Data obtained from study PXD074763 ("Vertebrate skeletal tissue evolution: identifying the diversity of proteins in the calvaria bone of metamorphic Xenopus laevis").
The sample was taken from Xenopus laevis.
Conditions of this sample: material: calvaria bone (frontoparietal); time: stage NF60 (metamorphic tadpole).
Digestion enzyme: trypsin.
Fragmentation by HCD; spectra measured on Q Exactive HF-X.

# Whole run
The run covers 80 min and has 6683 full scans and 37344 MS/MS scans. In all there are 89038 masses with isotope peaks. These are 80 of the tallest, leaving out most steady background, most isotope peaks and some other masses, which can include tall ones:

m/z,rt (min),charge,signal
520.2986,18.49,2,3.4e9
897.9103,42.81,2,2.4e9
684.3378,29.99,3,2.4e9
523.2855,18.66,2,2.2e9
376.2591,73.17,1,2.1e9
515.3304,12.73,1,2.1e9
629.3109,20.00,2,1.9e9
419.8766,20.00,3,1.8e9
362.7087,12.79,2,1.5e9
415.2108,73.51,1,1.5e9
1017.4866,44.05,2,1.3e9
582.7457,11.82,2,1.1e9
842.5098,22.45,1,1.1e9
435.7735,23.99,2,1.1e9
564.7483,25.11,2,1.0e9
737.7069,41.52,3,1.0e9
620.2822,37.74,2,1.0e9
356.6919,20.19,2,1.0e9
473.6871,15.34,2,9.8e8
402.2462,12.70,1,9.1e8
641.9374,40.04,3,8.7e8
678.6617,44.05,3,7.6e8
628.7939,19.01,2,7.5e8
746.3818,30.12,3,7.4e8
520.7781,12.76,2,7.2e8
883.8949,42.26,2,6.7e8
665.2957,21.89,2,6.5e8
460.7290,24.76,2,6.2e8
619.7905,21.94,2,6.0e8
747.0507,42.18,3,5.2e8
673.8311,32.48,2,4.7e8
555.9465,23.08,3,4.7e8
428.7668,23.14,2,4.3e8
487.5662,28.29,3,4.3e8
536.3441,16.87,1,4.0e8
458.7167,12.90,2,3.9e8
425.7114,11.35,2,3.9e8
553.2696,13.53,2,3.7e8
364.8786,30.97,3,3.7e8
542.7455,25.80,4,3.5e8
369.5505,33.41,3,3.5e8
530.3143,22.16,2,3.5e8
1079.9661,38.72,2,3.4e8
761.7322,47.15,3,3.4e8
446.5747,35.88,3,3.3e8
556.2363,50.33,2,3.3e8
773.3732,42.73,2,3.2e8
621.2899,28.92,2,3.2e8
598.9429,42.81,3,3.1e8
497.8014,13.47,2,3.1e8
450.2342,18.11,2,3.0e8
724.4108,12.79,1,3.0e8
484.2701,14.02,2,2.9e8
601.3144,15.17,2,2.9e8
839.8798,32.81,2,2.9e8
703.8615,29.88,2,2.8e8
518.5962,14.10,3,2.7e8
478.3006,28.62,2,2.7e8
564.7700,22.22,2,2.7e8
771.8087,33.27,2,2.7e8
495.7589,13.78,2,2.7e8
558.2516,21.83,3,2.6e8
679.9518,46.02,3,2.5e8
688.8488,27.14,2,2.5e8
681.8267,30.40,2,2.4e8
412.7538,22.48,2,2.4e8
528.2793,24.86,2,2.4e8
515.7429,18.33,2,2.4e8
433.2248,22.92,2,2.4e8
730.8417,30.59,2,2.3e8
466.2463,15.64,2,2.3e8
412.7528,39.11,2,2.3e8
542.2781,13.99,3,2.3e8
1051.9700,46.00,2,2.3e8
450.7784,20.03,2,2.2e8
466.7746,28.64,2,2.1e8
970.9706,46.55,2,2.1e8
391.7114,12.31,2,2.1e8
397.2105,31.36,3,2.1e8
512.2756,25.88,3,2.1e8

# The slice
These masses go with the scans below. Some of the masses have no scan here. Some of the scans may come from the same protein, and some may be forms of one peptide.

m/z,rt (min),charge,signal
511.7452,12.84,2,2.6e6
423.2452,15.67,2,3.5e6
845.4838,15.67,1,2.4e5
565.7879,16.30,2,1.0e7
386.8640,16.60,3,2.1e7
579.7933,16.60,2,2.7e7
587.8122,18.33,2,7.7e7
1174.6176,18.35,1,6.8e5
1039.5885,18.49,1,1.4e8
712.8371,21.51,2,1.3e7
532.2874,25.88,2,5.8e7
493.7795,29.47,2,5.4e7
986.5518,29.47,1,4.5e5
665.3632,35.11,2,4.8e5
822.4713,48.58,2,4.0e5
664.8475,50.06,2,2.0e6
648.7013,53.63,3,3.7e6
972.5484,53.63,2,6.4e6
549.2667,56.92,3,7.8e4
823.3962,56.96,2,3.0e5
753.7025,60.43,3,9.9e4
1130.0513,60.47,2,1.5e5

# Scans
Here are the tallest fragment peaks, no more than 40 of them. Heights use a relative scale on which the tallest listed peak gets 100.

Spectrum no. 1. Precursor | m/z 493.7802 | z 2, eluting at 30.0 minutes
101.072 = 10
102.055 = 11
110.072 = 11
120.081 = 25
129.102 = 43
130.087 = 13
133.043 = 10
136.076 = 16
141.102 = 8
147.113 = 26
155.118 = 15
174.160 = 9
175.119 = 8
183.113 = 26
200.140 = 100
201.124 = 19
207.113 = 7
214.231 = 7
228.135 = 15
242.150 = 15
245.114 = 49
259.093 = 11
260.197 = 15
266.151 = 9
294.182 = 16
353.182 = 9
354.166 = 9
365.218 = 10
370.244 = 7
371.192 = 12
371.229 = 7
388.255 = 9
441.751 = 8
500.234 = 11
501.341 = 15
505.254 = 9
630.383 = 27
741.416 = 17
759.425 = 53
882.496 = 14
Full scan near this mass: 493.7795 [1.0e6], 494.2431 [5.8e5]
Proposed sequence: NLEELQLK
Estimated confidence: almost certain, 99%
From: Apolipoprotein A-IV (LOC494693, Q640E4)
Fragment assignments:
a2 200.140
y6 759.425
y1-H2O 129.102
y5 630.383
y1 147.113
y6-H2O 741.416
y4 501.341
LQ internal 242.150
b2 228.135
y2 260.197
y1-NH3 130.087
ELQ internal 371.192
EE internal 259.093
EELQ internal 500.234
E immonium 102.055
Q immonium 101.072
y3 388.255
ELQ-H2O internal 353.182
y3-NH3 371.229
y3-H2O 370.244

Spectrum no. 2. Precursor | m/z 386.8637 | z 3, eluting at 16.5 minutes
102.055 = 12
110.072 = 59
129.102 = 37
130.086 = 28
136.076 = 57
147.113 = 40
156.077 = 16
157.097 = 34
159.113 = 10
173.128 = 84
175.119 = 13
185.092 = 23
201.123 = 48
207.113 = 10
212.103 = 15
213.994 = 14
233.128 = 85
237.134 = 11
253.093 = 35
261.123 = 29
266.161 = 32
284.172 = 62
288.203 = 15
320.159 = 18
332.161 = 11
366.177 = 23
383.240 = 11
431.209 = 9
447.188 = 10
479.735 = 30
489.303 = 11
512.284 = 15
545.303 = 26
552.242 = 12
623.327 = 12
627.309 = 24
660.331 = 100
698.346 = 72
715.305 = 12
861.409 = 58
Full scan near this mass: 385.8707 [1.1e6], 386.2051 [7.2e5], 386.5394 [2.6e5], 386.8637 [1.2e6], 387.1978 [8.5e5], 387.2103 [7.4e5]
Proposed sequence: ISPYADEVHK
Estimated confidence: more likely than not, 75%
Other candidates: LSPYADEVHK, less likely, 25%
From: Apolipoprotein A-IV (LOC494693, Q640E4)
Fragment assignments (top candidate):
PY-CO internal 233.128
a2 173.128
y6 698.346
y2 284.172
H immonium 110.072
y7 861.409
Y immonium 136.076
b2 201.123
y1 147.113
y1-H2O 129.102
SP-CO internal 157.097
y2-H2O 266.161
y8 2+ 479.735
PY internal 261.123
y1-NH3 130.086
y5 627.309
SP internal 185.092
EVH internal 366.177
y8 3+ 320.159
y4 512.284
E immonium 102.055
VH internal 237.134
y3 383.240
PYA internal 332.161
PYAD internal 447.188
y7 2+ 431.209

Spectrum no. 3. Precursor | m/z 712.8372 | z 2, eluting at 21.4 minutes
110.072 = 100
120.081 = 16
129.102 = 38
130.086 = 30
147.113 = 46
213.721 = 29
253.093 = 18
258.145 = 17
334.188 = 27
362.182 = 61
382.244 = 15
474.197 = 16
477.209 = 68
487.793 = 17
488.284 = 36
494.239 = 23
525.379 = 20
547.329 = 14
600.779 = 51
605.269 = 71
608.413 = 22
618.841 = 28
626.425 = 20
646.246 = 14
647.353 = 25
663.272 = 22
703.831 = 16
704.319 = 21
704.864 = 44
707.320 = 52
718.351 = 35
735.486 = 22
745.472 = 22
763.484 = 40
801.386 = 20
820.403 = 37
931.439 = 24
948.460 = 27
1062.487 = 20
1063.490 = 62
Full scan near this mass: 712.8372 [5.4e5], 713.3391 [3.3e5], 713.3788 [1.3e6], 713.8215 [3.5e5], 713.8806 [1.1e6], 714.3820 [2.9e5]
Proposed sequence: [Gln->pyro-Glu]-QIHDQLTQDSEK
Estimated confidence: almost certain, 99%
From: Apolipoprotein A-IV (LOC494693, Q640E4)
Fragment assignments:
H immonium 110.072
b5 605.269
b4 477.209
y9 1063.490
b3 362.182
y6 707.320
y10 2+ 600.779
y1 147.113
y1-H2O 129.102
y7 820.403
b6 718.351
y1-NH3 130.086
y8 948.460
a3 334.188
y8-NH3 931.439
IHDQ internal 494.239
precursor-NH3 2+ 704.319
b9 1062.487
b7-H2O 801.386
HD internal 253.093
y2-H2O 258.145
precursor-H2O 2+ 703.831

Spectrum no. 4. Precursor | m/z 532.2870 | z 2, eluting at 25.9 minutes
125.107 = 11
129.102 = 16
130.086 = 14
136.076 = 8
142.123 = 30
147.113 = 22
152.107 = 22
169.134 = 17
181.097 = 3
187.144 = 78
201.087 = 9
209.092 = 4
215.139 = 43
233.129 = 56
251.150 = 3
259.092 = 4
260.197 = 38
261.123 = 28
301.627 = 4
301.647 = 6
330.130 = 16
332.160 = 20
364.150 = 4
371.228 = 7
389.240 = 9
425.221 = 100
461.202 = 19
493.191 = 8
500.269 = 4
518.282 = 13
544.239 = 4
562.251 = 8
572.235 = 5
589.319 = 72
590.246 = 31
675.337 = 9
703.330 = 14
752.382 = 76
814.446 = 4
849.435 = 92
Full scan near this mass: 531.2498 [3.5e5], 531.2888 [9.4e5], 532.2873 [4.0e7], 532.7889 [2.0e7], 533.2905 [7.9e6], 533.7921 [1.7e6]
Proposed sequence: LTPYAEELK
Estimated confidence: almost certain, 99%
From: Apolipoprotein A-IV (LOC494693, Q640E4)
Fragment assignments:
y7 2+ 425.221
y7 849.435
a2 187.144
y6 752.382
y5 589.319
PY-CO internal 233.129
b2 215.139
y2 260.197
PYAEE internal 590.246
PY internal 261.123
y1 147.113
PYA internal 332.160
PYAE internal 461.202
AEE internal 330.130
y1-H2O 129.102
PYAEEL internal 703.330
y1-NH3 130.086
y4 518.282
y3 389.240
b6 675.337
AE internal 201.087
Y immonium 136.076
YAEE internal 493.191
y3-H2O 371.228
y4-H2O 500.269
YAE internal 364.150
EE internal 259.092

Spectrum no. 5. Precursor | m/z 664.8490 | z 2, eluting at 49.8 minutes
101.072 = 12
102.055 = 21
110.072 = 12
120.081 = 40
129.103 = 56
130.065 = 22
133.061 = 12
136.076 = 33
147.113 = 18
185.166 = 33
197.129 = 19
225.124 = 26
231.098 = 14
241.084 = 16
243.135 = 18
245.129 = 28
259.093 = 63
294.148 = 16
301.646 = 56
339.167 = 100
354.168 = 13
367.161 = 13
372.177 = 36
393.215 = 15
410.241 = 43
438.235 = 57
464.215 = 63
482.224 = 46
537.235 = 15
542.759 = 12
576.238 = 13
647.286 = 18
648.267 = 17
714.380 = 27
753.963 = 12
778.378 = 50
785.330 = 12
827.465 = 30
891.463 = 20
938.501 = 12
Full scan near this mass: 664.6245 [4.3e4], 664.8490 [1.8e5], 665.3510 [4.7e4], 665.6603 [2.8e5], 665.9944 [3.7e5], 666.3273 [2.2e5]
Proposed sequence: [Gln->pyro-Glu]-QLNVLIQENM[Oxidation]K
Estimated confidence: almost certain, 99%
From: Apolipoprotein A-IV (LOC494693, Q640E4)
Fragment assignments:
b3 339.167
b4 438.235
y1-H2O 129.103
y6 778.378
a4 410.241
y7-CH4SO 827.465
y6-CH4SO 714.380
b2 225.124
E immonium 102.055
y7 891.463
a2 197.129
y5-H2O 647.286
y1 147.113
y5-NH3 648.267
y2 294.148
y4 537.235
Q immonium 101.072

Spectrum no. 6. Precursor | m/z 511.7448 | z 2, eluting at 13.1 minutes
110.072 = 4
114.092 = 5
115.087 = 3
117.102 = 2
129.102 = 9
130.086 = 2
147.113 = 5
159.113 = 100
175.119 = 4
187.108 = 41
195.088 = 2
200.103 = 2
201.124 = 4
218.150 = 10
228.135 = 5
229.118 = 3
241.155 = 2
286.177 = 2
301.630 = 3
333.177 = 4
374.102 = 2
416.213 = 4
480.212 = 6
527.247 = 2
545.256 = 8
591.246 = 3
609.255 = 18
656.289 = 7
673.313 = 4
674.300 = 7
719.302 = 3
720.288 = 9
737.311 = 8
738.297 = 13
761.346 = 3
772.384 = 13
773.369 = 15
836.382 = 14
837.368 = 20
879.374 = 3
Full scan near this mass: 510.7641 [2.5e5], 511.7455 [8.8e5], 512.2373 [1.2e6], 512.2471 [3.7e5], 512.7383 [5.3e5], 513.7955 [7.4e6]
Proposed sequence: SVVQEM[Oxidation]DAK
Estimated confidence: almost certain, 99%
From: Apolipoprotein A-IV (LOC494693, Q640E4)
Fragment assignments:
a2 159.113
b2 187.108
y5 609.255
y7 836.382
y7-CH4SO 772.384
y2 218.150
y6-NH3 720.288
y1-H2O 129.102
y6 737.311
y5-CH4SO 545.256
y4 480.212
y1 147.113
VQ internal 228.135
y3 333.177
y6-CH4SO 673.313
y2-NH3 201.124
y4-CH4SO 416.213
y6-H2O 719.302
y5-H2O 591.246
b3 286.177
y1-NH3 130.086

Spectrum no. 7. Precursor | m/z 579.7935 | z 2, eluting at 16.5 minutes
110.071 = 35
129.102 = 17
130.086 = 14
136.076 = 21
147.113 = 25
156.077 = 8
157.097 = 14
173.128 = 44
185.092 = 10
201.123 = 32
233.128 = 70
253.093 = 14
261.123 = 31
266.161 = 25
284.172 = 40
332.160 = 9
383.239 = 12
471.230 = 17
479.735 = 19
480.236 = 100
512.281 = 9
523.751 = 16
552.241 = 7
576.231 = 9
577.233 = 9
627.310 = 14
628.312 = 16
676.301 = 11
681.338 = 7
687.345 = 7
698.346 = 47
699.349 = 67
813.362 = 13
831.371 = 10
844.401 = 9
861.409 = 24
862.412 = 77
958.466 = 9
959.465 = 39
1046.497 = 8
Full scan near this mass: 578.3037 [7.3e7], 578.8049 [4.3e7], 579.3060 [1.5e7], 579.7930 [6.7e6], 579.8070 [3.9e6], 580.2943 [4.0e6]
Proposed sequence: ISPYADEVHK
Estimated confidence: more likely than not, 75%
Other candidates: LSPYADEVHK, less likely, 25%
From: Apolipoprotein A-IV (LOC494693, Q640E4)
Fragment assignments (top candidate):
y6 698.346
a2 173.128
y2 284.172
H immonium 110.071
b2 201.123
y2-H2O 266.161
y1 147.113
y7 861.409
Y immonium 136.076
y8 2+ 479.735
y1-H2O 129.102
y1-NH3 130.086
y5 627.310
y3 383.239
y4 512.281
y8 958.466
PYA internal 332.160
PYADE internal 576.231

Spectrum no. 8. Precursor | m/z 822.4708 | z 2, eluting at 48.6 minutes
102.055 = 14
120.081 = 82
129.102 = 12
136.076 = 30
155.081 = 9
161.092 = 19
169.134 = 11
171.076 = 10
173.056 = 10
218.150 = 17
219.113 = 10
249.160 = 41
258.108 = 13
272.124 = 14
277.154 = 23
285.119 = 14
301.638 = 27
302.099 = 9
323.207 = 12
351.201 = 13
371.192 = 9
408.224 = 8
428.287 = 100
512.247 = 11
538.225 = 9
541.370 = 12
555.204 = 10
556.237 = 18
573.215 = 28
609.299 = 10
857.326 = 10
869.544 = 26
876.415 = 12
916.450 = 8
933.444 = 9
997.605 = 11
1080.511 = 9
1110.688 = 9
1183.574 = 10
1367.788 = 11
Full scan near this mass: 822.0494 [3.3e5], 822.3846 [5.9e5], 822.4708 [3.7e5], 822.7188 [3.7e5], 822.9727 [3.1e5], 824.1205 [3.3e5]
Proposed sequence: LYAGELQSQLIPLAK
Estimated confidence: almost certain, 99%
From: Apolipoprotein A-IV (LOC494693, Q640E4)
Fragment assignments:
y4 428.287
a2 249.160
Y immonium 136.076
y8 869.544
b2 277.154
y2 218.150
E immonium 102.055
AGE internal 258.108
y1-H2O 129.102
y5 541.370
y9 997.605
y13 1367.788
y10 1110.688
ELQ internal 371.192

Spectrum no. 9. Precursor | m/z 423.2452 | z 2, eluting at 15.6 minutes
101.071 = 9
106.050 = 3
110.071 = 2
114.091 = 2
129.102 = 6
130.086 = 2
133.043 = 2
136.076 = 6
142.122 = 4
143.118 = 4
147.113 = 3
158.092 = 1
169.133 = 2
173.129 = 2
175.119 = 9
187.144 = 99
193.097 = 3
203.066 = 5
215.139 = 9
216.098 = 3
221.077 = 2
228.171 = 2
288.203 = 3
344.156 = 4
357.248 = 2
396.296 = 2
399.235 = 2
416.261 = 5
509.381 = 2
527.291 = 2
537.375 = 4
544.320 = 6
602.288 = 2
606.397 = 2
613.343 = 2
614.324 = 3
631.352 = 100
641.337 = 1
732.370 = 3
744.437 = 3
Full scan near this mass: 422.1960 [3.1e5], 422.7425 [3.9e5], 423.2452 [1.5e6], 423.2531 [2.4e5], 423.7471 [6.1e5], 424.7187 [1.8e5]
Proposed sequence: TISQQLR
Estimated confidence: almost certain, 99%
From: Apolipoprotein A-IV (LOC494693, Q640E4)
Fragment assignments:
y5 631.352
a2 187.144
Q immonium 101.071
y1 175.119
b2 215.139
y4 544.320
y3 416.261
SQQ internal 344.156
SQ internal 216.098
y5-NH3 614.324
y6 744.437
y2 288.203
y3-NH3 399.235
y4-NH3 527.291
y5-H2O 613.343
y1-NH3 158.092

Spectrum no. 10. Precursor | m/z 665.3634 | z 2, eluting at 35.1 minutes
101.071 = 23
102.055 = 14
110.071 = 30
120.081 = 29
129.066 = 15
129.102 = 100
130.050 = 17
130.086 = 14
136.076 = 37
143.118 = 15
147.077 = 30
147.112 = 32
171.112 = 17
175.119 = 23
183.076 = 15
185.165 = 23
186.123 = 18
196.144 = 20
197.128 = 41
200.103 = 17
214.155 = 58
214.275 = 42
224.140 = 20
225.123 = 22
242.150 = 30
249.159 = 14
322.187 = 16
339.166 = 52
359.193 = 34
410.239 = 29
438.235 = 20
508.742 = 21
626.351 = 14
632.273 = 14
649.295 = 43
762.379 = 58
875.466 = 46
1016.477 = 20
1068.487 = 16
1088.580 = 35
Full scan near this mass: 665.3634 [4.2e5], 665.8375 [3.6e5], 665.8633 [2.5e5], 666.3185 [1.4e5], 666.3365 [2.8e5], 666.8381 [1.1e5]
Proposed sequence: QLNVLIQENMK
Estimated confidence: almost certain, 99%
From: Apolipoprotein A-IV (LOC494693, Q640E4)
Fragment assignments:
y1-H2O 129.102
y6 762.379
a2 214.155
b3-NH3 339.166
y7 875.466
y5 649.295
y9 1088.580
y1 147.112
b2 242.150
a1 101.071
b2-NH3 225.123
b2-H2O 224.140
y7 2+ 438.235
y5-NH3 632.273
E immonium 102.055
y1-NH3 130.086

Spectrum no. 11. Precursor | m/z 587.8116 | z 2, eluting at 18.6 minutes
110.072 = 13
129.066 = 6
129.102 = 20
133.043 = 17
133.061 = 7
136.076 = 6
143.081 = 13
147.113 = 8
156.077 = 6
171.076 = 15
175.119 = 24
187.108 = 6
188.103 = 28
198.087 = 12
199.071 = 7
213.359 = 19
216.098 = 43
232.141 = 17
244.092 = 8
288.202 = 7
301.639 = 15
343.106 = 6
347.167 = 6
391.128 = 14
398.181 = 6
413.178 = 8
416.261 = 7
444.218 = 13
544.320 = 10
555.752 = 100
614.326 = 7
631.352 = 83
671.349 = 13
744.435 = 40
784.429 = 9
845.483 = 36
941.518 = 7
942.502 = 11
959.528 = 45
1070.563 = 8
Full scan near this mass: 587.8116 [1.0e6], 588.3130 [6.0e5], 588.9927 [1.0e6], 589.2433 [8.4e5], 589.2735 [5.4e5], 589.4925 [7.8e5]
Against scan 9, this peptide measures about 329.13 Da heavier. The peaks in common include that scan's y1, y2, y3, y4, y5 and y6.
Proposed sequence: NTNTISQQLR
Estimated confidence: almost certain, 99%
From: Apolipoprotein A-IV (LOC494693, Q640E4)
Fragment assignments:
y5 631.352
y8 959.528
b2 216.098
y6 744.435
y7 845.483
a2 188.103
y1 175.119
b2-H2O 198.087
y8-NH3 942.502
y4 544.320
b4-H2O 413.178
b2-NH3 199.071
y3 416.261
y5-NH3 614.326
y8-H2O 941.518
y2 288.202

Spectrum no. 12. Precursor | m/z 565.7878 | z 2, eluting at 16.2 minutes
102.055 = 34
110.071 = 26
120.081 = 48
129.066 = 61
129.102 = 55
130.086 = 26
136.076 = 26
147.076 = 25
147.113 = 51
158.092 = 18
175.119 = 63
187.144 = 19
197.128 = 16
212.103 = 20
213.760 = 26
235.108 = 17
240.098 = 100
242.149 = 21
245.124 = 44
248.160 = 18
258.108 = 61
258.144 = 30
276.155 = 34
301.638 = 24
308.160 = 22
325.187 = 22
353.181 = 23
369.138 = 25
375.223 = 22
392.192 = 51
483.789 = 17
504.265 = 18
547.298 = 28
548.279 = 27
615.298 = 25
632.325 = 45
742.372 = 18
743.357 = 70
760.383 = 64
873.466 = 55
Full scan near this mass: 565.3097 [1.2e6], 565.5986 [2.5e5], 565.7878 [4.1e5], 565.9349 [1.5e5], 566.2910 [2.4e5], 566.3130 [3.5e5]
Proposed sequence: EQIQQEVEK
Estimated confidence: almost certain, 99%
From: Apolipoprotein A-IV (LOC494693, Q640E4)
Fragment assignments:
b2-H2O 240.098
y6-NH3 743.357
y6 760.383
b2 258.108
y1-H2O 129.102
y7 873.466
y1 147.113
y5 632.325
y2 276.155
a1 102.055
y2-H2O 258.144
y1-NH3 130.086
y5-NH3 615.298
b3-H2O 353.181
y3 375.223
QI internal 242.149
y6-H2O 742.372
y4 504.265

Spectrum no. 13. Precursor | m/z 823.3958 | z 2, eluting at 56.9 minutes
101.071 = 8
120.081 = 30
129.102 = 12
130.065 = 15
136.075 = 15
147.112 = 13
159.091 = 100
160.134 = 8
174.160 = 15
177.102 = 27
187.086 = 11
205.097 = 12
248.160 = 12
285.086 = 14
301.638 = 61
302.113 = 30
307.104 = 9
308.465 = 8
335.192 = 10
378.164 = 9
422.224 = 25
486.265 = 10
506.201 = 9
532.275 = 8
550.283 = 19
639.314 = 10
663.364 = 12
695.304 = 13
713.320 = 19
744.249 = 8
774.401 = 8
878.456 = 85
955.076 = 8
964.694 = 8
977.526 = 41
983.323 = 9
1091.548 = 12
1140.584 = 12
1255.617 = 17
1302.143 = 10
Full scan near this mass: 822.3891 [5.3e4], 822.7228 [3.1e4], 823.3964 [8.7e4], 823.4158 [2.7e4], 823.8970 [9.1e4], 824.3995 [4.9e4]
Proposed sequence: GFWDYVSQLQSSTK
Estimated confidence: almost certain, 99%
From: Apolipoprotein A-IV (LOC494693, Q640E4)
Fragment assignments:
W immonium 159.091
y8 878.456
y9 977.526
F immonium 120.081
WD internal 302.113
a2 177.102
y4 422.224
y5 550.283
y11 1255.617
Y immonium 136.075
y1 147.112
y1-H2O 129.102
y10 1140.584
y6 663.364
b2 205.097
y2 248.160
b2-H2O 187.086
y3 335.192
b4 506.201
DYV internal 378.164
y7-NH3 774.401
Q immonium 101.071
y5-H2O 532.275

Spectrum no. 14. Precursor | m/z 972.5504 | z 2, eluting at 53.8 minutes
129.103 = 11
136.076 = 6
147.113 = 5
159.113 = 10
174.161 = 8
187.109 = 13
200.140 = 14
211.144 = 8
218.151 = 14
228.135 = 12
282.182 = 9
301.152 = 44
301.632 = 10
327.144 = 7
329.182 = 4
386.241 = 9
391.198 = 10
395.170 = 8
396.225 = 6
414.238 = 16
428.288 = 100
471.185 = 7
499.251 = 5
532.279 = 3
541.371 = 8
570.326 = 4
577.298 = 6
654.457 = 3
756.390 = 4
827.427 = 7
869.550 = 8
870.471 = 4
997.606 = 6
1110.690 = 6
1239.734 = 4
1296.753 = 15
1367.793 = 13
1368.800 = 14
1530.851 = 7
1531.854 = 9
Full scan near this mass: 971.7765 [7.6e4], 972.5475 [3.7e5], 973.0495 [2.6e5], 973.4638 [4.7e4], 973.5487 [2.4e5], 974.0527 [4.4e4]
Relative to scan 8, the neutral mass is about 300.16 Da heavier. Shared peaks include that scan's y2, y4, y5, y8, y9, y10 and y13.
Proposed sequence: SVNLYAGELQSQLIPLAK
Estimated confidence: highly likely, 90%
From: Apolipoprotein A-IV (LOC494693, Q640E4)
Fragment assignments:
y4 428.288
b3 301.152
b4 414.238
y12 1296.753
y2 218.151
y13 iso1 1368.800
y2-H2O 200.140
b2 187.109
y13 1367.793
NL internal 228.135
y1-H2O 129.103
a2 159.113
NLY internal 391.198
a4 386.241
y14 iso1 1531.854
PLA internal 282.182
y5 541.371
y8 869.550
IP internal 211.144
y14 1530.851
b4-H2O 396.225
Y immonium 136.076
y10 1110.690
y9 997.606
b5 577.298
y1 147.113
LQS internal 329.182
y11 1239.734
y6 654.457

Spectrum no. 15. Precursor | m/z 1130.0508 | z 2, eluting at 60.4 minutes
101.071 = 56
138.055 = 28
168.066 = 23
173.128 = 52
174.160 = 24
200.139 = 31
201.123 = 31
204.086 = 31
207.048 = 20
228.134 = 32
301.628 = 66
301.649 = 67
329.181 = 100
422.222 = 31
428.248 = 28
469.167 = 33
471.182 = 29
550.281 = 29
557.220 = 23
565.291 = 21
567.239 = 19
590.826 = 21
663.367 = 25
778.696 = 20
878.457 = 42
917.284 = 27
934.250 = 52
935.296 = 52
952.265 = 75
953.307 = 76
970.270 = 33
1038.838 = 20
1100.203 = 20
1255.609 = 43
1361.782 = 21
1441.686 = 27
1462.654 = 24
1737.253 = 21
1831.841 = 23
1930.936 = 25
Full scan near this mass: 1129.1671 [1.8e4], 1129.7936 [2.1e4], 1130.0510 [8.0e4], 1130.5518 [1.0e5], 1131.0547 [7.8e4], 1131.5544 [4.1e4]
Compared with scan 13, the neutral mass is about 613.31 Da heavier. Recurring here: scan 13's y4, y5, y6, y8 and y11.
Proposed sequence: TVQVAN[Deamidated]GFWDYVSQLQSSTK
Estimated confidence: highly likely, 90%
From: Apolipoprotein A-IV (LOC494693, Q640E4)
Fragment assignments:
b3 329.181
Q immonium 101.071
a2 173.128
y11 1255.609
y8 878.457
y4 422.222
b2 201.123
y5 550.281
b4 428.248
y12 1441.686
y6 663.367
y17 1930.936
y16 1831.841

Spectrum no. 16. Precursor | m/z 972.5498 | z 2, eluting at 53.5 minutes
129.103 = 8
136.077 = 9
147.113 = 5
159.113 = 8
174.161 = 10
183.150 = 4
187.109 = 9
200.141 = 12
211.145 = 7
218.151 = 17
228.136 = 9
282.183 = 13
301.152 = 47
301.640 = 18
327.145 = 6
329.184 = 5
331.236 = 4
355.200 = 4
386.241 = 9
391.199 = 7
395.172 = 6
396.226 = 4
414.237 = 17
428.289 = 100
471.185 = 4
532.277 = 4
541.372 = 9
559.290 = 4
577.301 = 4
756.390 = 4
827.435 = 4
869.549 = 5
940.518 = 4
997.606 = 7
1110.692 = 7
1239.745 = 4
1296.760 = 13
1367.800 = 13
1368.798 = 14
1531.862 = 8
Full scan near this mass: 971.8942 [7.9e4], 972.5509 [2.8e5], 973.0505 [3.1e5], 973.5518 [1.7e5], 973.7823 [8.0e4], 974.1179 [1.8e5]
The same precursor as scan 14 and at about the same time. Shared peaks include scan 14's y4, y5, y8, y9, y10, y11, y12 and y13.
Proposed sequence: SVNLYAGELQSQLIPLAK
Estimated confidence: highly likely, 90%
From: Apolipoprotein A-IV (LOC494693, Q640E4)
Fragment assignments:
y4 428.289
b3 301.152
b4 414.237
y2 218.151
y13 iso1 1368.798
y12 1296.760
y13 1367.800
PLA internal 282.183
y2-H2O 200.141
NL internal 228.136
Y immonium 136.077
y5 541.372
b2 187.109
a4 386.241
a2 159.113
y1-H2O 129.103
y9 997.606
IP internal 211.145
y10 1110.692
NLY internal 391.199
y1 147.113
LQS internal 329.184
y8 869.549
b4-H2O 396.226
IP-CO internal 183.150
y3 331.236
b5 577.301
b5-H2O 559.290
y11 1239.745

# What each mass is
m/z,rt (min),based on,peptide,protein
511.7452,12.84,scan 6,SVVQEM[Oxidation]DAK,Apolipoprotein A-IV (Q640E4)
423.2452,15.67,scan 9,TISQQLR,Apolipoprotein A-IV (Q640E4)
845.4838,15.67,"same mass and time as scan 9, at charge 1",TISQQLR,Apolipoprotein A-IV (Q640E4)
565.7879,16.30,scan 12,EQIQQEVEK,Apolipoprotein A-IV (Q640E4)
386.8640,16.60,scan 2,ISPYADEVHK (I or L uncertain),Apolipoprotein A-IV (Q640E4)
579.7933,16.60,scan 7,ISPYADEVHK (I or L uncertain),Apolipoprotein A-IV (Q640E4)
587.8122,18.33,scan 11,NTNTISQQLR,Apolipoprotein A-IV (Q640E4)
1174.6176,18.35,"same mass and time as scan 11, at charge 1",NTNTISQQLR,Apolipoprotein A-IV (Q640E4)
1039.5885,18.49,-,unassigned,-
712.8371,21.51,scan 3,[Gln->pyro-Glu]-QIHDQLTQDSEK,Apolipoprotein A-IV (Q640E4)
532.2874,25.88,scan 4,LTPYAEELK,Apolipoprotein A-IV (Q640E4)
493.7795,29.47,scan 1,NLEELQLK,Apolipoprotein A-IV (Q640E4)
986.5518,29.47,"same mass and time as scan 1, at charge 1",NLEELQLK,Apolipoprotein A-IV (Q640E4)
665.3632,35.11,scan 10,QLNVLIQENMK,Apolipoprotein A-IV (Q640E4)
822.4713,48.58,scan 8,LYAGELQSQLIPLAK,Apolipoprotein A-IV (Q640E4)
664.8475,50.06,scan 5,[Gln->pyro-Glu]-QLNVLIQENM[Oxidation]K,Apolipoprotein A-IV (Q640E4)
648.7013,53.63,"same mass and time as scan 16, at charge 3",SVNLYAGELQSQLIPLAK,Apolipoprotein A-IV (Q640E4)
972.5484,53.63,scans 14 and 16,SVNLYAGELQSQLIPLAK,Apolipoprotein A-IV (Q640E4)
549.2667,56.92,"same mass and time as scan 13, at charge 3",GFWDYVSQLQSSTK,Apolipoprotein A-IV (Q640E4)
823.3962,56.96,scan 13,GFWDYVSQLQSSTK,Apolipoprotein A-IV (Q640E4)
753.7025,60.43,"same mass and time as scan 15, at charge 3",TVQVAN[Deamidated]GFWDYVSQLQSSTK,Apolipoprotein A-IV (Q640E4)
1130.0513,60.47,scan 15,TVQVAN[Deamidated]GFWDYVSQLQSSTK,Apolipoprotein A-IV (Q640E4)

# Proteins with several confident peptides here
- Scans 1, 2, 3, 4, 5, 6, 7, 8, 9, 10, 11, 12, 13, 14, 15 and 16: 13 peptides of Apolipoprotein A-IV (LOC494693, Q640E4). These scans cover residues 24-43, 57-97, 100-108, 113-122, 127-143 and 149-167 of its 369 residues.